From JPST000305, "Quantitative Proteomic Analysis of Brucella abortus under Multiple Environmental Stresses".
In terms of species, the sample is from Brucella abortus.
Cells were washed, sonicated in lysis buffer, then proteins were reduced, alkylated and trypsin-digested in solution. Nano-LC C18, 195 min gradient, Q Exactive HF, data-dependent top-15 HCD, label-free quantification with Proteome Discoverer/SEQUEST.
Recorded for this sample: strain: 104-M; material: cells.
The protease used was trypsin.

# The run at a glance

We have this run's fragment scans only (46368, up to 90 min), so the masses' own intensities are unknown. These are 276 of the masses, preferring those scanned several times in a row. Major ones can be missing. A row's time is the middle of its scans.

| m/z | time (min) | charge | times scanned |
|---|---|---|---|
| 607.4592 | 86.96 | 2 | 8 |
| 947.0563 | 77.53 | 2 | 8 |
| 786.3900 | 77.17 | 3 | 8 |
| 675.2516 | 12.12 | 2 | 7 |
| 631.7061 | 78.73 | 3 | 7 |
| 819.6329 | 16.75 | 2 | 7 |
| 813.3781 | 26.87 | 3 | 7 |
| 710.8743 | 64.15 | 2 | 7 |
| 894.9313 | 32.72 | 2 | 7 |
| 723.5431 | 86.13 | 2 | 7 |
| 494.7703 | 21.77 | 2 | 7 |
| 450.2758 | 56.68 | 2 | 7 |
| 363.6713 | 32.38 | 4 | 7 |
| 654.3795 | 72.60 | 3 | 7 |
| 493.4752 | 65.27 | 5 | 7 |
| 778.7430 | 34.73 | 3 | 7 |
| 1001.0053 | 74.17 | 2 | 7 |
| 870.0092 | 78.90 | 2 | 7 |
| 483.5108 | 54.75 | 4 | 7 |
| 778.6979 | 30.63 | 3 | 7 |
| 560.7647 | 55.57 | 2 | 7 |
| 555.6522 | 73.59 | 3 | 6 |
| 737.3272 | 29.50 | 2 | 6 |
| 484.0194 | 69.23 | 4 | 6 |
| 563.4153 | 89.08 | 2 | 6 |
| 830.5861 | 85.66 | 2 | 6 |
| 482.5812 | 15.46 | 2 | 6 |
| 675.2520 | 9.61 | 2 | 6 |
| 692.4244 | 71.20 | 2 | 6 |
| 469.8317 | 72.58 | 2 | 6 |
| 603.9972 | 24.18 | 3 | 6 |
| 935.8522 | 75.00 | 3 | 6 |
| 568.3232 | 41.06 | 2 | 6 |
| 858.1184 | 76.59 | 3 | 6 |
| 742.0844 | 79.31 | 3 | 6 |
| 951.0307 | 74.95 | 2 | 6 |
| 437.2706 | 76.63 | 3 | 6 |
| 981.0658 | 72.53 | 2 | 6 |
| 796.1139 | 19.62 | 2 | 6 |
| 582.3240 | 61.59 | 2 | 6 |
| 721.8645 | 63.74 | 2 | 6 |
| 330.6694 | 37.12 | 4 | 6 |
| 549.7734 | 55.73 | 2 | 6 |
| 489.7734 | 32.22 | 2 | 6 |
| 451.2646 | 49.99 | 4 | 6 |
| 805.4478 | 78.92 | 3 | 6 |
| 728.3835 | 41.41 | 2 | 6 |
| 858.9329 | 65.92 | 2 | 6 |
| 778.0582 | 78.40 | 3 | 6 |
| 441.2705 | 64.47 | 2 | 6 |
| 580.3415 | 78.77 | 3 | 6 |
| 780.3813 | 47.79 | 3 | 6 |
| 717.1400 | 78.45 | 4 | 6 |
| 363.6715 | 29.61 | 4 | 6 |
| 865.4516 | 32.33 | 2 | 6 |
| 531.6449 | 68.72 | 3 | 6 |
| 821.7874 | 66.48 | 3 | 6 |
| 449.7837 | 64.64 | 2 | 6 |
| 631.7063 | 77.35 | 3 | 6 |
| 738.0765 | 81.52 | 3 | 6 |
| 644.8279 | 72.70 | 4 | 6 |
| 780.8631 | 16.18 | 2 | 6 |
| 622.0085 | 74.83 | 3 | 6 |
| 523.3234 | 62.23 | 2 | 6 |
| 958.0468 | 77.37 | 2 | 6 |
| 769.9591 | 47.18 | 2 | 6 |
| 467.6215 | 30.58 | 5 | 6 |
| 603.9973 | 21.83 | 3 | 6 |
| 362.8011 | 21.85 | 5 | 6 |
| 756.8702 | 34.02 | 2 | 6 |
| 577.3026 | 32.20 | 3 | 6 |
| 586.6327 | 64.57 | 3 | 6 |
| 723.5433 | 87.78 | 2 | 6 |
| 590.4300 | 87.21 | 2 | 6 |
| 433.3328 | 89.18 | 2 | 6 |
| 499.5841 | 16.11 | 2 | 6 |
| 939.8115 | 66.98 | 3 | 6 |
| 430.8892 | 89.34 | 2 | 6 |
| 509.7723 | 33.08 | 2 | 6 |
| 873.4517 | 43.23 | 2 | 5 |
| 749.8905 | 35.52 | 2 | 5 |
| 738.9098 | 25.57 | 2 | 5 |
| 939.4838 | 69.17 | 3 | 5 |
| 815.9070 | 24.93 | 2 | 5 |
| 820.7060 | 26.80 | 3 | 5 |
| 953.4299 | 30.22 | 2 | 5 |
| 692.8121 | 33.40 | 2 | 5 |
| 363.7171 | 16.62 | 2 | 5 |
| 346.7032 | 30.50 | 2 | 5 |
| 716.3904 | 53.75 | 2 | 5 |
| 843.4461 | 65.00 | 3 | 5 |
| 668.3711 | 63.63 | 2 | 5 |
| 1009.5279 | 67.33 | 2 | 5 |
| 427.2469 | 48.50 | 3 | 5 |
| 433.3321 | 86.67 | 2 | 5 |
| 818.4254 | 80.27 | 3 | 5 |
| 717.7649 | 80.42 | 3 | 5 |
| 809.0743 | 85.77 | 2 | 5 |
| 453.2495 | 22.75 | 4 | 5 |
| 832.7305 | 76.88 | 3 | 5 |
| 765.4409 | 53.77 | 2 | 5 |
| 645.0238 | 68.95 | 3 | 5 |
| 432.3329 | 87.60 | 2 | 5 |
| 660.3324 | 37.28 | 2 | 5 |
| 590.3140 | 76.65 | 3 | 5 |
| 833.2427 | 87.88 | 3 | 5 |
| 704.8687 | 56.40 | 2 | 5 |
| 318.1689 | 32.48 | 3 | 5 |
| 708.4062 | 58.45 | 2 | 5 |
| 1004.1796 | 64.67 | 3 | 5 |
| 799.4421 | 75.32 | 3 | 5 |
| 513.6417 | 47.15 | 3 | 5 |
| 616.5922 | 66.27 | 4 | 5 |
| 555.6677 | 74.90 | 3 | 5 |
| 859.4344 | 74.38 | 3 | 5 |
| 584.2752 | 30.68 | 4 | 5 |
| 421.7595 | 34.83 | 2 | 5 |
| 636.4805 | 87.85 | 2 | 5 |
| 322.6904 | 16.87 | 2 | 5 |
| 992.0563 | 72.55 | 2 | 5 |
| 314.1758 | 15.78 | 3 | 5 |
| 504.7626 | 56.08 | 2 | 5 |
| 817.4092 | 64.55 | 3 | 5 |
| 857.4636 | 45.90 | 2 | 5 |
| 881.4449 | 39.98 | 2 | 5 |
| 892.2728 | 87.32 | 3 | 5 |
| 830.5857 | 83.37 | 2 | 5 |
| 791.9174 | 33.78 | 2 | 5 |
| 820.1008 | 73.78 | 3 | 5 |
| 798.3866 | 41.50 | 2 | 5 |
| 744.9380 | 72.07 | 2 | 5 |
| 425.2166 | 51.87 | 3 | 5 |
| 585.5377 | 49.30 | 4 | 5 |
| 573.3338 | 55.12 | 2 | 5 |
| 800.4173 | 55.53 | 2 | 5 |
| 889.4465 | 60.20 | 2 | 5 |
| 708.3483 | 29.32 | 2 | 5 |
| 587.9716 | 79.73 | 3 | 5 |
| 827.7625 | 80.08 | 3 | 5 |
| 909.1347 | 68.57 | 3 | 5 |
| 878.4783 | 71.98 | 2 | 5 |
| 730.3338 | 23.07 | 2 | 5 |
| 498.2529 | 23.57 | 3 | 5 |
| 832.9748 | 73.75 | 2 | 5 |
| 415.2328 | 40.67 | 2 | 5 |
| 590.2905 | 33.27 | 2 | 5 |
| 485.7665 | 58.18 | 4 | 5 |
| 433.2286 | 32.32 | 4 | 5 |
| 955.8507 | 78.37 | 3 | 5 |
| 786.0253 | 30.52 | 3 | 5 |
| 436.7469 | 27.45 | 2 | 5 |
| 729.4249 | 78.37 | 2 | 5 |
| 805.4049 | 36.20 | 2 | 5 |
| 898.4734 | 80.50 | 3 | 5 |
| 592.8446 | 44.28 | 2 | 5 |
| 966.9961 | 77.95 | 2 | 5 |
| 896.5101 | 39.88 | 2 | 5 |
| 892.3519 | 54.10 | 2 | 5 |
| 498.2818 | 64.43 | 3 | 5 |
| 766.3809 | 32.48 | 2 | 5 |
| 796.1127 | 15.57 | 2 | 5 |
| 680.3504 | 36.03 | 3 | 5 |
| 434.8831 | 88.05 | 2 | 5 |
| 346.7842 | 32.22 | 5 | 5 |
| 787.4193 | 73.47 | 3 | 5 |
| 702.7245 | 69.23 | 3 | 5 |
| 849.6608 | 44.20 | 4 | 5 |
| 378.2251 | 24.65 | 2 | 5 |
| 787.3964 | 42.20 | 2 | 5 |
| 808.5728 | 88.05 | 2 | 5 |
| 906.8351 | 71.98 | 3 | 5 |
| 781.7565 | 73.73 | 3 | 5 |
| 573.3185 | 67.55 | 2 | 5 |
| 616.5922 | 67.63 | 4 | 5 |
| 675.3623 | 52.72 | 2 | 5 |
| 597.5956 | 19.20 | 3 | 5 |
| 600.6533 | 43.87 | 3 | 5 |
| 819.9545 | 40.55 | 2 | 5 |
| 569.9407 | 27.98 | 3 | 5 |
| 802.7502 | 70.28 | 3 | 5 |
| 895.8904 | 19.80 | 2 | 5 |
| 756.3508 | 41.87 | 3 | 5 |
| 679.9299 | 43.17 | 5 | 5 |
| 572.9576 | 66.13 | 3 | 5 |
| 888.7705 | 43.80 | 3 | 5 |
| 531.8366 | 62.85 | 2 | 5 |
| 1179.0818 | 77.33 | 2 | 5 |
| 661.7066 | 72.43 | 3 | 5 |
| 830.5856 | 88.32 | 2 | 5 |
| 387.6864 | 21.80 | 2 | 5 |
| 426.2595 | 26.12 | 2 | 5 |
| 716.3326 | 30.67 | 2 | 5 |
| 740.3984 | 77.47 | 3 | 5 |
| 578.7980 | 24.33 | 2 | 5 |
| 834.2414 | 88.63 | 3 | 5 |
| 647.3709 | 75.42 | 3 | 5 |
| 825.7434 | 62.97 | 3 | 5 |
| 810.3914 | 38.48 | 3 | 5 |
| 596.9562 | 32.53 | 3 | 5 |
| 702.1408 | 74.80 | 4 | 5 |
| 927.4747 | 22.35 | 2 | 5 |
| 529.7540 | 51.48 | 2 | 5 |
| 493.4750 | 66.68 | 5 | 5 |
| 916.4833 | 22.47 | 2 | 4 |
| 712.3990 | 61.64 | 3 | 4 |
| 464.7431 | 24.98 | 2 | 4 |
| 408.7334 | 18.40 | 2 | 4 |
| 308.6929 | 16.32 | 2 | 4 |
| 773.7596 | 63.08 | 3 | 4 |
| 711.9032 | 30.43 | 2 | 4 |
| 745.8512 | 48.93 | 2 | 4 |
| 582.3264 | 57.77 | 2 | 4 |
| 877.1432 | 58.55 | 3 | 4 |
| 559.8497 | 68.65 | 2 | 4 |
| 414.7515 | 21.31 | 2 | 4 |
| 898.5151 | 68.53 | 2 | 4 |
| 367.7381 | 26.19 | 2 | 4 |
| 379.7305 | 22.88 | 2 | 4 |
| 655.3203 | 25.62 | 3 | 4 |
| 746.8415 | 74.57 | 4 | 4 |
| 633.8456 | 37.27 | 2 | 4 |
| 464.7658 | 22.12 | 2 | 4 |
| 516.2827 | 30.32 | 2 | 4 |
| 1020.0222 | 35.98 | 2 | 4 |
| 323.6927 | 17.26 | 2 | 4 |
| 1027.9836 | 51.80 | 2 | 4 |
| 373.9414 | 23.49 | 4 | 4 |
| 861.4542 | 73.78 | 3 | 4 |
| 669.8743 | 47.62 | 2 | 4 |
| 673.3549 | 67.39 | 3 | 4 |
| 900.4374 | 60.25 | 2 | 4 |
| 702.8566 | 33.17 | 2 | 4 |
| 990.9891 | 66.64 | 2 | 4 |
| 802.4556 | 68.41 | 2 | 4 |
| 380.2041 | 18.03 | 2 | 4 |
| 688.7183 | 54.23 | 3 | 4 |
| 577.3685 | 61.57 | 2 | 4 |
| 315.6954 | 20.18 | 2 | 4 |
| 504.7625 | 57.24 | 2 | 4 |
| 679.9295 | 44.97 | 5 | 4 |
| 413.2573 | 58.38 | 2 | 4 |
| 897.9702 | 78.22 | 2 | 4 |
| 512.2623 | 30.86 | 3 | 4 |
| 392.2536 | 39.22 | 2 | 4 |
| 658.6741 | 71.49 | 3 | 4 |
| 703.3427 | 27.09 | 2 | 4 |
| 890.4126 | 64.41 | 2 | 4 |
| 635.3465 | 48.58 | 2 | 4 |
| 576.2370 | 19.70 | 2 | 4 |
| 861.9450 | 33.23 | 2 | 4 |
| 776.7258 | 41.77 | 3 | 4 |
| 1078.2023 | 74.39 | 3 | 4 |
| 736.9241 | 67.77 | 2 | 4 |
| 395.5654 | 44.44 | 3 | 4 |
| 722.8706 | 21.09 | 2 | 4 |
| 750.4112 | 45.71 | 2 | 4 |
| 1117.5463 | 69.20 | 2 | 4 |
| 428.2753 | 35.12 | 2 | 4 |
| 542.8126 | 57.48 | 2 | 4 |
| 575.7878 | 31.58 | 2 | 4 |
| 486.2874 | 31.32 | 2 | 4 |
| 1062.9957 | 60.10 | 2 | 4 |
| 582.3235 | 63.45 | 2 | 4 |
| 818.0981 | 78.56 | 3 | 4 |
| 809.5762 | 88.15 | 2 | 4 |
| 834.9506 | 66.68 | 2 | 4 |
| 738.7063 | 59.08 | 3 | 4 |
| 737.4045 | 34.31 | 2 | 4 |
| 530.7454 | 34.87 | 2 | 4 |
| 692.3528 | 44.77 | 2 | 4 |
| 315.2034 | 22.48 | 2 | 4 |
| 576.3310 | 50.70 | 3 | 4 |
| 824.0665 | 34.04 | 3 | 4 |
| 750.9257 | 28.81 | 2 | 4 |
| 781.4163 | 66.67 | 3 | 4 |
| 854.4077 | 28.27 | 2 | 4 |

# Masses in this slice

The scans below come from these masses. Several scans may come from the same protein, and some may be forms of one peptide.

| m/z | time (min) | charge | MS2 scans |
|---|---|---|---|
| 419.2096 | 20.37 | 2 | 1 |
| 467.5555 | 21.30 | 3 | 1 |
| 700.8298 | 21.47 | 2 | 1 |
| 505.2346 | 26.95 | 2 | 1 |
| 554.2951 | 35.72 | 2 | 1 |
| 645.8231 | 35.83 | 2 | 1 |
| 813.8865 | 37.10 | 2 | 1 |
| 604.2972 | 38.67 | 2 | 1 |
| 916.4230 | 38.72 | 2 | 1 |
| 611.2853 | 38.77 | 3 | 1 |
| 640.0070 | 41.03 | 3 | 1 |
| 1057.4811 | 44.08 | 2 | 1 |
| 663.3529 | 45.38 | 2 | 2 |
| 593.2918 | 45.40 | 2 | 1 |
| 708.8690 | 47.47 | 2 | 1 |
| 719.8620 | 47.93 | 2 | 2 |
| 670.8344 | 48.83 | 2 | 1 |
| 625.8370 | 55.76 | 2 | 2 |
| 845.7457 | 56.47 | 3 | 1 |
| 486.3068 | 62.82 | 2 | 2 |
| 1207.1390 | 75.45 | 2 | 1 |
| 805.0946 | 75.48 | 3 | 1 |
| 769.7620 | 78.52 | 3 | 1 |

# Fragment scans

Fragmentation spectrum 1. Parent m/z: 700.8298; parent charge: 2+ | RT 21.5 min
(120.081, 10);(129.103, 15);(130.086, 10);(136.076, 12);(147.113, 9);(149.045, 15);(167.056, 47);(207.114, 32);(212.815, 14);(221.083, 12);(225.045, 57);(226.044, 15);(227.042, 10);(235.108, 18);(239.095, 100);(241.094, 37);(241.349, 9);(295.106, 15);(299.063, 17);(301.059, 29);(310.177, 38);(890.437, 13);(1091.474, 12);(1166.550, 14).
First choice: AYFEAHKEDYK
Confidence: highly likely, 90%
Alternative assignments: -
From: Parvulin-like PPIase (BruAb1_1145, Q57D00)
Fragment matches: 310.177 is y2, 207.114 is a2, 235.108 is b2, 129.103 is y1-H2O, 1166.550 is y9, 890.437 is y7, 1091.474 is b9, 136.076 is imm(Y), 120.081 is imm(F), 130.086 is y1-NH3, 147.113 is y1

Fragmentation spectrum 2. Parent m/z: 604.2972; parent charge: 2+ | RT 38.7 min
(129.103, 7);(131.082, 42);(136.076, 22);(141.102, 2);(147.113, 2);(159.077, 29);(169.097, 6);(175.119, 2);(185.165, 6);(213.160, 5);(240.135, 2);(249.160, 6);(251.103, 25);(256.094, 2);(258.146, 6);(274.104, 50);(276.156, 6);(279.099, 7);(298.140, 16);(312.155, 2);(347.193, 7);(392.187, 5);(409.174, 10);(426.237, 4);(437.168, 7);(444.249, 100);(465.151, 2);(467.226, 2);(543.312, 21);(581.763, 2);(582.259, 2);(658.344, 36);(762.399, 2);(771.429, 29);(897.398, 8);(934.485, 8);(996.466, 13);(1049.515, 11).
First choice: SADYIDVPAEK
Confidence: almost certain, 99%
Alternative assignments: -
From: Parvulin-like PPIase (BruAb1_1145, Q57D00)
Fragment matches: 444.249 is y4, 274.104 is b3, 131.082 is a2, 658.344 is y6, 771.429 is y7, 159.077 is b2, 251.103 is int(DY-CO), 136.076 is imm(Y), 543.312 is y5, 298.140 is int(PAE), 1049.515 is y9, 409.174 is a4, 934.485 is y8, 279.099 is int(DY), 347.193 is y3, 129.103 is y1-H2O, 437.168 is b4, 258.146 is y2-H2O, 276.156 is y2, 169.097 is int(PA), 426.237 is y4-H2O, 141.102 is int(PA-CO), 147.113 is y1, 256.094 is b3-H2O, 312.155 is int(DVP)

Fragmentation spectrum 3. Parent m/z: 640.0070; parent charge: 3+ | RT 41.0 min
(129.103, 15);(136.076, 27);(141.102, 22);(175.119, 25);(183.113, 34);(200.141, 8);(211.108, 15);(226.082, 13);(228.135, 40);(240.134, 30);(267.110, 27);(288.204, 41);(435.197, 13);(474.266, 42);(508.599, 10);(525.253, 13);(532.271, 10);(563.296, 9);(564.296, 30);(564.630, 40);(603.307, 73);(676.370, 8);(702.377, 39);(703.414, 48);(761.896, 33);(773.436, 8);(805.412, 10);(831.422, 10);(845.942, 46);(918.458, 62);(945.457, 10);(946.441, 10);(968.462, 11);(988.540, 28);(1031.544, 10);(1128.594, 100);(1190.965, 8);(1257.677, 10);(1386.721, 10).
First choice: INPAHEKPLSEVEGEIR
Confidence: almost certain, 99%
Alternative assignments: -
From: Parvulin-like PPIase (BruAb1_1145, Q57D00)
Fragment matches: 1128.594 is y10, 603.307 is y5, 918.458 is y8, 845.942 is y15^2, 474.266 is y4, 288.204 is y2, 564.630 is y15^3 iso1, 228.135 is b2, 702.377 is y6, 761.896 is y13^2, 564.296 is y15^3, 267.110 is int(HE), 175.119 is y1, 211.108 is b2-NH3, 435.197 is int(PAHE), 1031.544 is y9, 831.422 is y7, 563.296 is int(PAHEK), 200.141 is a2

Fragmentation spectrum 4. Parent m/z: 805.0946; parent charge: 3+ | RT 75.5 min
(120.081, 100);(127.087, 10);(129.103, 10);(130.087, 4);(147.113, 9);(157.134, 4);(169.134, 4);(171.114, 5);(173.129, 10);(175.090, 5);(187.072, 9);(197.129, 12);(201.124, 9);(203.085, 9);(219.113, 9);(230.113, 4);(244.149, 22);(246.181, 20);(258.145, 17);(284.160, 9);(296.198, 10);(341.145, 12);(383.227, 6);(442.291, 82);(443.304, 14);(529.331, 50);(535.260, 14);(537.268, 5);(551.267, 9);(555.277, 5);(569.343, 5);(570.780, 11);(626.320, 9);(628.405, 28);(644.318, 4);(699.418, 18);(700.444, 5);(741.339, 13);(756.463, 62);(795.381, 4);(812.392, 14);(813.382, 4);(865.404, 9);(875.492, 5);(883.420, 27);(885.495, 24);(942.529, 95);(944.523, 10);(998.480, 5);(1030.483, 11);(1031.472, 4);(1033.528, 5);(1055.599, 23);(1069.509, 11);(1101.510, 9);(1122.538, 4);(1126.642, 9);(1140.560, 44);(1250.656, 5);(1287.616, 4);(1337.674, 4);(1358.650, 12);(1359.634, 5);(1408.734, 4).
First choice: SGIPDQTIADAAFALGEGAVSPVVK
Confidence: almost certain, 99%
Alternative assignments: -
From: Parvulin-like PPIase (BruAb1_1145, Q57D00)
Fragment matches: 120.081 is imm(F), 942.529 is y10, 756.463 is y8, 529.331 is y5, 1140.560 is b12, 628.405 is y6, 885.495 is y9, 1055.599 is y11, 246.181 is y2, 258.145 is b3, 1358.650 is b14, 341.145 is int(PDQ), 197.129 is int(PV), 1069.509 is b11, 129.103 is y1-H2O, 296.198 is int(PVV), 173.129 is y3^2, 187.072 is int(AD), 1126.642 is y12, 147.113 is y1, 219.113 is int(AF), 284.160 is int(VSP), 383.227 is int(VSPV), 998.480 is b10, 555.277 is int(PDQTI), 171.114 is int(GI), 130.087 is y1-NH3, 169.134 is int(PV-CO), 1287.616 is b13, 1122.538 is b12-H2O, 795.381 is b8-NH3, 230.113 is int(QT)

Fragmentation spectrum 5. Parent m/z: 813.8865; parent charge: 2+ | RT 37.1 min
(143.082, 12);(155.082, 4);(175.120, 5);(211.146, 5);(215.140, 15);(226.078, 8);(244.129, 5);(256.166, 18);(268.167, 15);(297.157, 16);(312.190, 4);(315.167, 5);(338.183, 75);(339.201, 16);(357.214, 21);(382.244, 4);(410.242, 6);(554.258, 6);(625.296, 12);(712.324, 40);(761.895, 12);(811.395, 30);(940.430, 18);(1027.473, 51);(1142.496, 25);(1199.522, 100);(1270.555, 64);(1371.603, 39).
First choice: AALTAGDSEVSATDYR
Confidence: almost certain, 99%
Alternative assignments: -
From: Parvulin-like PPIase (BruAb1_1145, Q57D00)
Fragment matches: 1199.522 is y11, 338.183 is y2, 1270.555 is y12, 1027.473 is y9, 712.324 is y6, 1371.603 is y13, 811.395 is y7, 1142.496 is y10, 357.214 is b4, 256.166 is b3, 940.430 is y8, 339.201 is b4-H2O, 215.140 is int(LT), 143.082 is b2, 625.296 is y5, 410.242 is b5-H2O, 554.258 is y4, 175.120 is y1

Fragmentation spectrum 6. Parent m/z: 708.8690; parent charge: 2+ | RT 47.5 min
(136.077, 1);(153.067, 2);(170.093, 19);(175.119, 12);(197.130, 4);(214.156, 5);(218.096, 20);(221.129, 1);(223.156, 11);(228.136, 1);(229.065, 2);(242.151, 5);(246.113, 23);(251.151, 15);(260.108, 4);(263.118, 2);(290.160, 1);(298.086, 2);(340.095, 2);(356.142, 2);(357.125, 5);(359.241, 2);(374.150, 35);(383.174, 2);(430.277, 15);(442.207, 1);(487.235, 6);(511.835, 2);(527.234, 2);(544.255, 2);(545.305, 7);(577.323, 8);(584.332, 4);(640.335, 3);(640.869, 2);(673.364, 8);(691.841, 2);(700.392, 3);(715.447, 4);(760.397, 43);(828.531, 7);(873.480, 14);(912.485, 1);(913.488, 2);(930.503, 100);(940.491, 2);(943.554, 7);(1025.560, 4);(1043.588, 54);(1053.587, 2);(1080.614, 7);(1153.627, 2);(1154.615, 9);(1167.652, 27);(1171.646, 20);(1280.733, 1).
First choice: NMQLGLSQDAIAR
Confidence: almost certain, 99%
Alternative assignments: -
From: Parvulin-like PPIase (BruAb1_1145, Q57D00)
Fragment matches: 930.503 is y9, 1043.588 is y10, 760.397 is y7, 374.150 is b3, 218.096 is a2, 1171.646 is y11, 430.277 is y4, 873.480 is y8, 175.119 is y1, 1154.615 is y11-NH3, 673.364 is y6, 577.323 is y11-H2O^2, 545.305 is y5, 487.235 is b4, 357.125 is b3-NH3, 242.151 is int(QL), 214.156 is int(QL-CO), 260.108 is int(MQ), 229.065 is b2-NH3, 527.234 is b5-NH3, 359.241 is y3, 1153.627 is y11-H2O, 544.255 is b5, 356.142 is b3-H2O, 912.485 is y9-H2O

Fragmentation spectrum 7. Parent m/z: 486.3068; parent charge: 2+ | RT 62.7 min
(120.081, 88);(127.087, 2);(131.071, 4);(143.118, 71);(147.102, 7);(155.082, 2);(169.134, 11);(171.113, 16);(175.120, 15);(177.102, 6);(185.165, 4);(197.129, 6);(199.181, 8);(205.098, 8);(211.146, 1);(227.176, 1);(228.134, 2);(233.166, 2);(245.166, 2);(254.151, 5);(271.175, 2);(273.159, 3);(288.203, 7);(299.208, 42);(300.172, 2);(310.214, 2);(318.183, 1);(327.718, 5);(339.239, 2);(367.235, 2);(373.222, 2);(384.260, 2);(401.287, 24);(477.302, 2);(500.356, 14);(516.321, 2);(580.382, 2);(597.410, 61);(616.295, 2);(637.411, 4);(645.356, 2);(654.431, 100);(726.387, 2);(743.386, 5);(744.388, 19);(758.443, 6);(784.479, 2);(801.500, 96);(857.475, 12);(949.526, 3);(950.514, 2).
First choice: GIFGPVLLR
Confidence: almost certain, 99%
Alternative assignments: -
From: Parvulin-like PPIase (BruAb1_1145, Q57D00)
Fragment matches: 654.431 is y6, 801.500 is y7, 120.081 is imm(F), 143.118 is a2, 597.410 is y5, 299.208 is y5^2, 401.287 is y3, 171.113 is b2, 175.120 is y1, 500.356 is y4, 169.134 is int(PV-CO), 205.098 is int(FG), 199.181 is int(LL-CO), 288.203 is y2, 177.102 is int(FG-CO), 197.129 is int(PV), 327.718 is y6^2, 254.151 is int(GPV), 637.411 is y6-NH3, 300.172 is b3-H2O, 477.302 is prec-H2O^2, 127.087 is int(GP-CO), 367.235 is int(GPVL), 310.214 is int(PVL), 784.479 is y7-NH3, 271.175 is y2-NH3, 155.082 is int(GP), 384.260 is y3-NH3, 580.382 is y5-NH3, 318.183 is b3, 227.176 is int(LL)

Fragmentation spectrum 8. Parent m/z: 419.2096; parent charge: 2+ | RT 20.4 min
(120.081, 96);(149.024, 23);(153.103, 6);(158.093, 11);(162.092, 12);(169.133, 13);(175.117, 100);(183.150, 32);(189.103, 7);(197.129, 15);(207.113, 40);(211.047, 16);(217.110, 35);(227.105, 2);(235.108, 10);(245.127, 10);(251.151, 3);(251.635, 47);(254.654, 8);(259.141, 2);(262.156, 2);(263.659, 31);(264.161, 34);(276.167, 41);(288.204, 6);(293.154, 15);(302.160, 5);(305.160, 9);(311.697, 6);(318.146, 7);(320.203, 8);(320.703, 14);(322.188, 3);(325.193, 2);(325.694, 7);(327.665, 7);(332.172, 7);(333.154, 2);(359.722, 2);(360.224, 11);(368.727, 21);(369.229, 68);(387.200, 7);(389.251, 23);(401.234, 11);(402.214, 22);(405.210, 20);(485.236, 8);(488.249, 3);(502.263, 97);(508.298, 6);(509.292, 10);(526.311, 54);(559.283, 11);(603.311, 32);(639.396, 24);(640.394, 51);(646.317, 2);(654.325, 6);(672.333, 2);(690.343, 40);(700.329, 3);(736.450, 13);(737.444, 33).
First choice: FSTPETR
Confidence: almost certain, 99%
Alternative assignments: -
From: Parvulin-like PPIase (BruAb1_1145, Q57D00)
Fragment matches: 175.117 is y1, 502.263 is y4, 120.081 is imm(F), 251.635 is y4^2, 276.167 is y2, 690.343 is y6, 207.113 is a2, 603.311 is y5, 405.210 is y3, 293.154 is y5-H2O^2, 158.093 is y1-NH3, 235.108 is b2, 485.236 is y4-NH3, 318.146 is b3-H2O, 387.200 is y3-H2O, 302.160 is y5^2, 259.141 is y2-NH3, 227.105 is int(PE), 672.333 is y6-H2O
Likely also present: VPLHTLR (2+), giving 197.129 is b2, 288.204 is y2, 389.251 is y3, 526.311 is y4, 639.396 is y5, 736.450 is y6

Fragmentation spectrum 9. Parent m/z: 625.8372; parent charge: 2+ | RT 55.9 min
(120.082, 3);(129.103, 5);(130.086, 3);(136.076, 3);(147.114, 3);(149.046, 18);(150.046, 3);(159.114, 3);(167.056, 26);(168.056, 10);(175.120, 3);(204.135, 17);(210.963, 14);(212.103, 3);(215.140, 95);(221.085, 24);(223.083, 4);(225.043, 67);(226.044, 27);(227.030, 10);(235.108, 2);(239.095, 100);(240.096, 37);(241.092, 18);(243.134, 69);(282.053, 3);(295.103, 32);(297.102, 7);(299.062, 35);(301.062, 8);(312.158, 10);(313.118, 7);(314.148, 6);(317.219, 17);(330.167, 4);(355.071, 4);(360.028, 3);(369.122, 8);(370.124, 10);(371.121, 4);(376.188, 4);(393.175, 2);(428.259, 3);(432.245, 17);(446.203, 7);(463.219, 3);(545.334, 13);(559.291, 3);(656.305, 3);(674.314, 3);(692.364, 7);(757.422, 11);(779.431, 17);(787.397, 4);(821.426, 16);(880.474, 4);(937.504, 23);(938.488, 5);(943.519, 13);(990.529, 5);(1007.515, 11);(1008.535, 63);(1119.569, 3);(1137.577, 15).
First choice: IEAGTSFLDIGK
Confidence: almost certain, 99%
Alternative assignments: -
From: Parvulin-like PPIase (BruAb1_1145, Q57D00)
Fragment matches: 215.140 is a2, 243.134 is b2, 1008.535 is y10, 937.504 is y9, 204.135 is y2, 317.219 is y3, 432.245 is y4, 779.431 is y7, 1137.577 is y11, 545.334 is y5, 129.103 is y1-H2O, 990.529 is y10-H2O, 880.474 is y8, 376.188 is int(FLD), 147.114 is y1, 463.219 is int(SFLD), 130.086 is y1-NH3, 120.082 is imm(F), 1119.569 is y11-H2O, 393.175 is int(GTSF)

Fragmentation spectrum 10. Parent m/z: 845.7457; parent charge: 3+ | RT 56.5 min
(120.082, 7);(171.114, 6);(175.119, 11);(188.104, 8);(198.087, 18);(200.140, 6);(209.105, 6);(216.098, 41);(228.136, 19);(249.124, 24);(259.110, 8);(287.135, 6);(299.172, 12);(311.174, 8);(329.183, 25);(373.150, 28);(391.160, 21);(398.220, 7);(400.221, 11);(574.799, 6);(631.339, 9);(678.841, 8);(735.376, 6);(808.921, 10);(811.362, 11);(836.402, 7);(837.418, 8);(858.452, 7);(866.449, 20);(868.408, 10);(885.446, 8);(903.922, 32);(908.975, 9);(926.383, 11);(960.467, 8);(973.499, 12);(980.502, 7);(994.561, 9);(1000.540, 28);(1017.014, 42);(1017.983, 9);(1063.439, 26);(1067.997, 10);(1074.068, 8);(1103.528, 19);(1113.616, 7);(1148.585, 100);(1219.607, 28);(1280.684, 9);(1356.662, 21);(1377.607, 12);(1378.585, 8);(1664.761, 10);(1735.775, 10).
First choice: NTLATNIAASSINSLHDSYEQER isolated at M+1
Confidence: almost certain, 99%
Alternative assignments: -
From: Parvulin-like PPIase (BruAb1_1145, Q57D00)
Fragment matches: 216.098 is b2, 903.922 is y16^2, 1063.439 is y8, 329.183 is b3, 1103.528 is y20^2, 198.087 is b2-H2O, 1377.607 is y11, 299.172 is int(NIA), 400.221 is b4, 811.362 is y6, 175.119 is y1, 926.383 is y7, 1664.761 is y14, 868.408 is y15^2, 1067.997 is y19^2, 1735.775 is y15, 188.104 is a2, 311.174 is b3-H2O, 960.467 is y17^2, 287.135 is y2-NH3

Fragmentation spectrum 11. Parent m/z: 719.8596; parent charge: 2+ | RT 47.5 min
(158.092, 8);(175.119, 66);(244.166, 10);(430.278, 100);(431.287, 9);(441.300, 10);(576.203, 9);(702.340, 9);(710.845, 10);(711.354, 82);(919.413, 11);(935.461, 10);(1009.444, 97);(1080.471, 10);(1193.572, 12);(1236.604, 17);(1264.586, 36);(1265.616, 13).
First choice: no reliable match

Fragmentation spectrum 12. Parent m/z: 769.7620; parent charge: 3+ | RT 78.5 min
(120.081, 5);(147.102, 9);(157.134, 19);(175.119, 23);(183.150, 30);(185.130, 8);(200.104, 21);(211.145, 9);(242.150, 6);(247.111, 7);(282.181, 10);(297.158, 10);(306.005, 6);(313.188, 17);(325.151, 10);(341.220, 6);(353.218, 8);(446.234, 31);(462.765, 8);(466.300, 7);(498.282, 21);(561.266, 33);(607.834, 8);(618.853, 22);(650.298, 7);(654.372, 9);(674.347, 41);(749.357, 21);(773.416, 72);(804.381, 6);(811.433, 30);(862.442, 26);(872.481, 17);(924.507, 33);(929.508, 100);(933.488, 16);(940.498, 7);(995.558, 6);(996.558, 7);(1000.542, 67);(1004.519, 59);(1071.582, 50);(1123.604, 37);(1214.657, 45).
First choice: AIGVENQVLAQLAAGVVLDEAAR
Confidence: almost certain, 99%
Alternative assignments: -
From: Parvulin-like PPIase (BruAb1_1145, Q57D00)
Fragment matches: 929.508 is y9, 773.416 is y7, 1000.542 is y10, 1071.582 is y11, 674.347 is y6, 1123.604 is b11, 924.507 is b9, 561.266 is y5, 446.234 is y4, 811.433 is b8, 175.119 is y1, 200.104 is int(AQ), 157.134 is a2, 872.481 is y8, 313.188 is int(LAQ), 185.130 is b2, 996.558 is b10 iso1, 242.150 is b3, 995.558 is b10, 341.220 is b4

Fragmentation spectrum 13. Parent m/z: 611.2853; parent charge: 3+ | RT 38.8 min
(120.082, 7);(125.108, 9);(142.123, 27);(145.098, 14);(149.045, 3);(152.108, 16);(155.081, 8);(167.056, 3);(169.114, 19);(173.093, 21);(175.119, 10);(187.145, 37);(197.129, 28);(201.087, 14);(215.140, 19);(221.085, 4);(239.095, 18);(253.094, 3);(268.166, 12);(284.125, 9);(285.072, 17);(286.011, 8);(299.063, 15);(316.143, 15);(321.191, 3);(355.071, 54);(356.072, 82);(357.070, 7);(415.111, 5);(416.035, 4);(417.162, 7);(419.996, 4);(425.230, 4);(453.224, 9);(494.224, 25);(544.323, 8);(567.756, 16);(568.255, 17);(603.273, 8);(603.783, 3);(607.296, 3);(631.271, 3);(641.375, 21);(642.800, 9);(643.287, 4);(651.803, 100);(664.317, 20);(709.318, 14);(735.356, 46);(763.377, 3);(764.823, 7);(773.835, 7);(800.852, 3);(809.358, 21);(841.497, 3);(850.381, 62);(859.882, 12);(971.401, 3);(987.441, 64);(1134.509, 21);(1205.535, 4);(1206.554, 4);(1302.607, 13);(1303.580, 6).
First choice: LTAEDPAFHDAGGNFNR
Confidence: almost certain, 99%
Alternative assignments: -
From: Parvulin-like PPIase (BruAb1_1145, Q57D00)
Fragment matches: 651.803 is y12^2, 987.441 is y9, 850.381 is y8, 735.356 is y7, 187.145 is a2, 197.129 is b2-H2O, 494.224 is y9^2, 173.093 is int(TA), 1134.509 is y10, 809.358 is y15^2, 664.317 is y6, 215.140 is b2, 568.255 is int(PAFHD), 567.756 is y10^2, 201.087 is int(AE), 145.098 is int(TA-CO), 709.318 is y13^2, 1302.607 is y12, 268.166 is b3-H2O, 859.882 is y16^2, 175.119 is y1, 453.224 is int(PAFH), 642.800 is y12-H2O^2, 284.125 is int(DPA), 603.273 is y11^2, 155.081 is int(TA-H2O), 417.162 is int(TAED), 773.835 is y14^2, 120.082 is imm(F), 643.287 is y12-NH3^2, 607.296 is y5, 253.094 is int(HD)

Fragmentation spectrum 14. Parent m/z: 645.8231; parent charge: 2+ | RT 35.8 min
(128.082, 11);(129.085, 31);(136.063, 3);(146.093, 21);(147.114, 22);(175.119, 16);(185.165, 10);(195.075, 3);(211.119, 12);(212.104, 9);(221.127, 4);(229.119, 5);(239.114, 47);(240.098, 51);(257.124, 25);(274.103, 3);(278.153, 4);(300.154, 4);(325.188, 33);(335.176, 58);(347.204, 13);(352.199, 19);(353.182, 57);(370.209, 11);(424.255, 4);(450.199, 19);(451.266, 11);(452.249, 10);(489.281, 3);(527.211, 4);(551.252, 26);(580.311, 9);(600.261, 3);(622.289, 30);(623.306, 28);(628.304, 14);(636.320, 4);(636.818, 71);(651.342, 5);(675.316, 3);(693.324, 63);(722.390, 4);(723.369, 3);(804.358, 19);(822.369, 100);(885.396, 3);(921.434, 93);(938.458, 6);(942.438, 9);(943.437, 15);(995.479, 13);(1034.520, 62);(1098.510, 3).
First choice: QQIVEAATDGMK
Confidence: almost certain, 99%
Alternative assignments: -
From: Parvulin-like PPIase (BruAb1_1145, Q57D00)
Fragment matches: 822.369 is y8, 921.434 is y9, 636.818 is prec-H2O^2, 693.324 is y7, 1034.520 is y10, 335.176 is y3, 353.182 is b3-NH3, 240.098 is b2-NH3, 239.114 is b2-H2O, 622.289 is y6, 551.252 is y5, 257.124 is b2, 147.114 is y1, 804.358 is y8-H2O, 352.199 is b3-H2O, 450.199 is y4, 995.479 is b10-H2O, 451.266 is b4-H2O, 370.209 is b3, 452.249 is b4-NH3, 580.311 is b5-H2O, 938.458 is b9-H2O, 229.119 is int(VE), 651.342 is b6-H2O, 722.390 is b7-H2O, 300.154 is int(VEA), 278.153 is y2, 723.369 is b7-NH3, 675.316 is y7-H2O, 274.103 is int(TDG)

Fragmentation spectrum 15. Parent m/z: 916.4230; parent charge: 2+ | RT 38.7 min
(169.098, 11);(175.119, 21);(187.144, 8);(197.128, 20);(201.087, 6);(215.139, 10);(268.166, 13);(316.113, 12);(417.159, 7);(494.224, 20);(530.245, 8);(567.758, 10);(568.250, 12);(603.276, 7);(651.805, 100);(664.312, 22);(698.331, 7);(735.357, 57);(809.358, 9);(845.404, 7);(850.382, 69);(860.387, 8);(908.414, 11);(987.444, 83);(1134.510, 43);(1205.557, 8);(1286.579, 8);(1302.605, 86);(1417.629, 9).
The same neutral mass as scan 13, in a different charge state and at about the same time. The peaks in common include scan 13's y9, y9^2, y10, y10^2, y11^2, y12, y12^2 and y15^2.
First choice: LTAEDPAFHDAGGNFNR
Confidence: almost certain, 99%
Alternative assignments: -
From: Parvulin-like PPIase (BruAb1_1145, Q57D00)
Fragment matches: 651.805 is y12^2, 1302.605 is y12, 987.444 is y9, 850.382 is y8, 735.357 is y7, 1134.510 is y10, 664.312 is y6, 175.119 is y1, 494.224 is y9^2, 197.128 is b2-H2O, 268.166 is b3-H2O, 316.113 is int(AED), 568.250 is int(PAFHD), 169.098 is int(PA), 215.139 is b2, 567.758 is y10^2, 809.358 is y15^2, 1417.629 is y13, 530.245 is b5, 1205.557 is y11, 187.144 is a2, 698.331 is b7, 845.404 is b8, 603.276 is y11^2, 417.159 is int(TAED), 201.087 is int(AE)

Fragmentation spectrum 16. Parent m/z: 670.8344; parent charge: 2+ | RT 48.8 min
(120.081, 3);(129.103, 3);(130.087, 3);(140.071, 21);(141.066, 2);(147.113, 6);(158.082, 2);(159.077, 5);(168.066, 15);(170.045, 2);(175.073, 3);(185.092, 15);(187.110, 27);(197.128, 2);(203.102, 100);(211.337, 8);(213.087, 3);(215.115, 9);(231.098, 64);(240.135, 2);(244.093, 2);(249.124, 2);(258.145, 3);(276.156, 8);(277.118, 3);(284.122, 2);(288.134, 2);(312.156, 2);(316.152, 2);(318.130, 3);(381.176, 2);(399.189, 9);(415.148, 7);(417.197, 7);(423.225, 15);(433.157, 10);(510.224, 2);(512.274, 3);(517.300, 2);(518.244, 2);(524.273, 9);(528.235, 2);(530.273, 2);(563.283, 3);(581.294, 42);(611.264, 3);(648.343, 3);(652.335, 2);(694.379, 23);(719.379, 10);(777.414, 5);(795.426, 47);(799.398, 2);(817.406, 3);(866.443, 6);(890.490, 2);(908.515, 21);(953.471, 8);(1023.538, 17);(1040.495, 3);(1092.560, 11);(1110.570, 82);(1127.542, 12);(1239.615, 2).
First choice: TESDLTLGTFEK
Confidence: almost certain, 99%
Alternative assignments: -
From: Parvulin-like PPIase (BruAb1_1145, Q57D00)
Fragment matches: 203.102 is a2, 1110.570 is y10, 231.098 is b2, 795.426 is y7, 581.294 is y5, 694.379 is y6, 908.515 is y8, 1023.538 is y9, 423.225 is y3, 1092.560 is y10-H2O, 433.157 is b4, 524.273 is y4, 276.156 is y2, 415.148 is b4-H2O, 417.197 is int(SDLT), 147.113 is y1, 159.077 is int(GT), 777.414 is y7-H2O, 318.130 is b3, 130.087 is y1-NH3, 129.103 is y1-H2O, 563.283 is y5-H2O, 258.145 is y2-H2O, 512.274 is y9^2, 213.087 is b2-H2O, 120.081 is imm(F), 277.118 is int(FE), 249.124 is int(TF), 528.235 is b5-H2O, 1239.615 is y11, 141.066 is int(GT-H2O), 316.152 is int(SDL)
Likely also present: DVSSSFAMEQIK (2+), giving 517.300 is y4, 648.343 is y5, 719.379 is y6, 866.443 is y7, 1127.542 is y10

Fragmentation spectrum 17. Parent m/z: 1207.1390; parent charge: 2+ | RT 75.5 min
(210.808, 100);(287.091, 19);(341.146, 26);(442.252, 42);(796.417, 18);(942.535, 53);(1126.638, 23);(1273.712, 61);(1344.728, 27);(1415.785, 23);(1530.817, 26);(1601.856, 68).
First choice: SGIPDQTIADAAFALGEGAVSPVVK
Confidence: highly likely, 90%
Alternative assignments: -
From: Parvulin-like PPIase (BruAb1_1145, Q57D00)
Fragment matches: 1601.856 is y17, 1273.712 is y13, 942.535 is y10, 1344.728 is y14, 1530.817 is y16, 341.146 is int(PDQ), 1415.785 is y15, 1126.638 is y12

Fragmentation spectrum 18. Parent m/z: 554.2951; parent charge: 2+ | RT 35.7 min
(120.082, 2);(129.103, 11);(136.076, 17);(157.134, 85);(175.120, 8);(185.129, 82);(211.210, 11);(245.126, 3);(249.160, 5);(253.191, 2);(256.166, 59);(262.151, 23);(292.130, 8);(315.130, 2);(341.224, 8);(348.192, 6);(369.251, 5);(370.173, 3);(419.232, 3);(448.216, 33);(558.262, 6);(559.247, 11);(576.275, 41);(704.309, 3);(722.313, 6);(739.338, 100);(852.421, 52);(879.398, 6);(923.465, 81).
First choice: ALALYQGESR
Confidence: almost certain, 99%
Alternative assignments: -
From: Parvulin-like PPIase (BruAb1_1145, Q57D00)
Fragment matches: 739.338 is y6, 157.134 is a2, 185.129 is b2, 923.465 is y8, 256.166 is b3, 852.421 is y7, 576.275 is y5, 448.216 is y4, 262.151 is y2, 136.076 is imm(Y), 559.247 is y5-NH3, 175.120 is y1, 292.130 is int(YQ), 558.262 is y5-H2O, 722.313 is y6-NH3, 348.192 is int(ALY), 369.251 is b4, 370.173 is y6^2, 245.126 is y2-NH3, 315.130 is int(QGE)

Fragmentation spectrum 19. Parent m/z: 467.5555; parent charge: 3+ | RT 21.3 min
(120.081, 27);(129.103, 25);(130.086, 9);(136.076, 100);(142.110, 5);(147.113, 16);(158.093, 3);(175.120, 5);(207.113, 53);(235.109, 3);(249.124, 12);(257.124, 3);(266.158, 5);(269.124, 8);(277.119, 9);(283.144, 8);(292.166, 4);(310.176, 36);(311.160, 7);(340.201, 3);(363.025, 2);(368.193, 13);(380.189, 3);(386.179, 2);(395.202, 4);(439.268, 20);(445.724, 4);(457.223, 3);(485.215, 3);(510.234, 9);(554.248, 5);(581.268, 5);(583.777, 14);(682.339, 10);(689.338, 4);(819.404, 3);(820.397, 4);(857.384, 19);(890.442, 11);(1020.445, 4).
The same neutral mass as scan 1, in a different charge state and at about the same time. Recurring here: scan 1's b2, y1, y2 and y7.
First choice: AYFEAHKEDYK
Confidence: almost certain, 99%
Alternative assignments: -
From: Parvulin-like PPIase (BruAb1_1145, Q57D00)
Fragment matches: 136.076 is imm(Y), 207.113 is a2, 310.176 is y2, 120.081 is imm(F), 129.103 is y1-H2O, 147.113 is y1, 583.777 is y9^2, 249.124 is int(FE-CO), 890.442 is y7, 682.339 is y5, 277.119 is int(FE), 130.086 is y1-NH3, 510.234 is int(HKED), 554.248 is y4, 395.202 is int(HKE), 445.724 is y7^2, 292.166 is y2-H2O, 819.404 is y6, 235.109 is b2, 485.215 is int(FEAH)

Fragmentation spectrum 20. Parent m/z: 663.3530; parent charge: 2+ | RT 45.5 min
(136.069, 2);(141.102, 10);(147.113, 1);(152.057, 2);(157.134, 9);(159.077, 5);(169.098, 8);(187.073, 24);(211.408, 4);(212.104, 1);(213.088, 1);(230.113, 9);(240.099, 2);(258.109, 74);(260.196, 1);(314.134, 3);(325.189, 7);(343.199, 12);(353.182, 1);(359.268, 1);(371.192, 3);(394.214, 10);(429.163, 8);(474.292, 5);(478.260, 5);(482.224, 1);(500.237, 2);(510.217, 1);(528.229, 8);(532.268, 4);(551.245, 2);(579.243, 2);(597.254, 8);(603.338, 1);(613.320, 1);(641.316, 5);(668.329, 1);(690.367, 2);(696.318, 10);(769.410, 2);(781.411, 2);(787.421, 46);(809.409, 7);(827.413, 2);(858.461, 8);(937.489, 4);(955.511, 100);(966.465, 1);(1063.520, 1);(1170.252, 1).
First choice: ADAIPAPSEDVLK
Confidence: almost certain, 99%
Alternative assignments: -
From: Parvulin-like PPIase (BruAb1_1145, Q57D00)
Fragment matches: 955.511 is y9, 258.109 is b3, 787.421 is y7, 187.073 is b2, 343.199 is a4, 394.214 is y7^2, 141.102 is int(PA-CO), 230.113 is a3, 169.098 is int(PA), 528.229 is int(PSEDV), 858.461 is y8, 429.163 is int(PSED), 597.254 is int(PAPSED), 641.316 is int(PSEDVL), 474.292 is y4, 478.260 is y9^2, 159.077 is a2, 937.489 is y9-H2O, 314.134 is int(PSE), 371.192 is b4, 240.099 is b3-H2O, 769.410 is y7-H2O, 690.367 is y6, 603.338 is y5, 482.224 is int(PAPSE), 359.268 is y3, 147.113 is y1, 260.196 is y2, 353.182 is b4-H2O

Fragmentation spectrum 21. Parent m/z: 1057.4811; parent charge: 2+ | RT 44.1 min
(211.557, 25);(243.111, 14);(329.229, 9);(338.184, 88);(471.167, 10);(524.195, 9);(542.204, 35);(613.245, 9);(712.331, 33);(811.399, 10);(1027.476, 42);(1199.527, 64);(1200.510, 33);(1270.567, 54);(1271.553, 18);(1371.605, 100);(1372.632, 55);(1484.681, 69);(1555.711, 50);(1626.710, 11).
Compared with scan 5, this peptide measures about 487.19 Da heavier. Shared peaks include scan 5's y2, y6, y7, y9, y11, y12 and y13.
First choice: GGMAGNAALTAGDSEVSATDYR
Confidence: highly likely, 90%
Alternative assignments: -
From: Parvulin-like PPIase (BruAb1_1145, Q57D00)
Fragment matches: 1371.605 is y13, 338.184 is y2, 1484.681 is y14, 1199.527 is y11, 1270.567 is y12, 1555.711 is y15, 1027.476 is y9, 542.204 is b7-NH3, 712.331 is y6, 243.111 is int(AGN), 811.399 is y7, 471.167 is b6-NH3, 613.245 is b8-NH3

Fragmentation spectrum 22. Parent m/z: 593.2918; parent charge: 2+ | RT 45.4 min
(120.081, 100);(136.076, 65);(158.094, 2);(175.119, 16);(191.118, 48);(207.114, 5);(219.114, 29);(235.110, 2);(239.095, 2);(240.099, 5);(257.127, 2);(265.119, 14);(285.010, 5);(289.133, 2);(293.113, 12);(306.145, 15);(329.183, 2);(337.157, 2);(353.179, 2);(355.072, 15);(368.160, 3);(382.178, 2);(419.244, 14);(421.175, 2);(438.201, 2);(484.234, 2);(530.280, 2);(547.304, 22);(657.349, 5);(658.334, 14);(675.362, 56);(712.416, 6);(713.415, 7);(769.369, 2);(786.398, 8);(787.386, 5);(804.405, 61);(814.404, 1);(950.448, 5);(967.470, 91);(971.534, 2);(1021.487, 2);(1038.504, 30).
First choice: FAYEQQLMR
Confidence: almost certain, 99%
Alternative assignments: -
From: Parvulin-like PPIase (BruAb1_1145, Q57D00)
Fragment matches: 120.081 is imm(F), 967.470 is y7, 136.076 is imm(Y), 804.405 is y6, 675.362 is y5, 191.118 is a2, 1038.504 is y8, 219.114 is b2, 547.304 is y4, 175.119 is y1, 658.334 is y5-NH3, 419.244 is y3, 265.119 is int(YE-CO), 293.113 is int(YE), 786.398 is y6-H2O, 207.114 is int(AY-CO), 950.448 is y7-NH3, 1021.487 is y8-NH3, 257.127 is int(QQ), 289.133 is y2-NH3, 235.110 is int(AY), 382.178 is b3, 530.280 is y4-NH3, 421.175 is int(YEQ), 484.234 is y7^2, 158.094 is y1-NH3

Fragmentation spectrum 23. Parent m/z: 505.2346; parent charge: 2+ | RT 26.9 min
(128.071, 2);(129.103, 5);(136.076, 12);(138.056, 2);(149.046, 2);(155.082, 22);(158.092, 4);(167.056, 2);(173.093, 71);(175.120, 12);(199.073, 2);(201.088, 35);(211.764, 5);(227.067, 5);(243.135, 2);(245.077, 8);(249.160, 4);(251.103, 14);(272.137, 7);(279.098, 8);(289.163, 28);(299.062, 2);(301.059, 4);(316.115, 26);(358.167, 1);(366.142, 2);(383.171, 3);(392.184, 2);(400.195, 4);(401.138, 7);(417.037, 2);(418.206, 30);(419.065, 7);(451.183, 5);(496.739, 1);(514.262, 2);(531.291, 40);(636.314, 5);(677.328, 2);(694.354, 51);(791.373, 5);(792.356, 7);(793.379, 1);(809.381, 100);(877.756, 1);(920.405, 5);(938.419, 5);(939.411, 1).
First choice: AEDYLENR
Confidence: almost certain, 99%
Alternative assignments: -
From: Parvulin-like PPIase (BruAb1_1145, Q57D00)
Fragment matches: 809.381 is y6, 173.093 is a2, 694.354 is y5, 531.291 is y4, 201.088 is b2, 418.206 is y3, 289.163 is y2, 316.115 is b3, 251.103 is int(DY-CO), 136.076 is imm(Y), 175.120 is y1, 245.077 is int(ED), 279.098 is int(DY), 792.356 is y6-NH3, 272.137 is y2-NH3, 938.419 is y7, 920.405 is y7-H2O, 791.373 is y6-H2O, 227.067 is int(ED-H2O), 400.195 is y3-H2O, 158.092 is y1-NH3, 514.262 is y4-NH3, 243.135 is int(LE), 392.184 is int(DYL), 677.328 is y5-NH3

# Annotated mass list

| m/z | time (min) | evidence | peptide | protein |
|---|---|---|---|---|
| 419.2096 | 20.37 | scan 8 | FSTPETR | Parvulin-like PPIase (Q57D00) |
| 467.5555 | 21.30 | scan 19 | AYFEAHKEDYK | Parvulin-like PPIase (Q57D00) |
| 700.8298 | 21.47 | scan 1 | AYFEAHKEDYK | Parvulin-like PPIase (Q57D00) |
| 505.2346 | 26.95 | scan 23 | AEDYLENR | Parvulin-like PPIase (Q57D00) |
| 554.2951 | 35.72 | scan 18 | ALALYQGESR | Parvulin-like PPIase (Q57D00) |
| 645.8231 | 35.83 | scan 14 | QQIVEAATDGMK | Parvulin-like PPIase (Q57D00) |
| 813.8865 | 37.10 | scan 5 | AALTAGDSEVSATDYR | Parvulin-like PPIase (Q57D00) |
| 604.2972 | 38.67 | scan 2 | SADYIDVPAEK | Parvulin-like PPIase (Q57D00) |
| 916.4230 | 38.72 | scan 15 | LTAEDPAFHDAGGNFNR | Parvulin-like PPIase (Q57D00) |
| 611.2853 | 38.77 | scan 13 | LTAEDPAFHDAGGNFNR | Parvulin-like PPIase (Q57D00) |
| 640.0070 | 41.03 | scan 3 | INPAHEKPLSEVEGEIR | Parvulin-like PPIase (Q57D00) |
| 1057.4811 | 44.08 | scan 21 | GGMAGNAALTAGDSEVSATDYR | Parvulin-like PPIase (Q57D00) |
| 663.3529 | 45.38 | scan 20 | ADAIPAPSEDVLK | Parvulin-like PPIase (Q57D00) |
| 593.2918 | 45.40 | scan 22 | FAYEQQLMR | Parvulin-like PPIase (Q57D00) |
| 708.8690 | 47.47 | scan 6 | NMQLGLSQDAIAR | Parvulin-like PPIase (Q57D00) |
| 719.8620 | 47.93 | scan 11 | not assigned | - |
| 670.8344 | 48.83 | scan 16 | TESDLTLGTFEK | Parvulin-like PPIase (Q57D00) |
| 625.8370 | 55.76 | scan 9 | IEAGTSFLDIGK | Parvulin-like PPIase (Q57D00) |
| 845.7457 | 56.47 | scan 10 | NTLATNIAASSINSLHDSYEQER isolated at M+1 | Parvulin-like PPIase (Q57D00) |
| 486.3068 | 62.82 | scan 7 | GIFGPVLLR | Parvulin-like PPIase (Q57D00) |
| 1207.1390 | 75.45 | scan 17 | SGIPDQTIADAAFALGEGAVSPVVK | Parvulin-like PPIase (Q57D00) |
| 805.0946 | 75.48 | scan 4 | SGIPDQTIADAAFALGEGAVSPVVK | Parvulin-like PPIase (Q57D00) |
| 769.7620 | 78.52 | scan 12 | AIGVENQVLAQLAAGVVLDEAAR | Parvulin-like PPIase (Q57D00) |

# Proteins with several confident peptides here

- Scans 1, 2, 3, 4, 5, 6, 7, 8, 9, 10, 12, 13, 14, 15, 16, 17, 18, 19, 20, 21, 22 and 23: 19 peptides of Parvulin-like PPIase (BruAb1_1145, Q57D00). These scans cover residues 36-66, 82-134, 148-155, 162-173, 181-225, 264-270, 290-301, 306-351 and 355-394 of its 628 residues.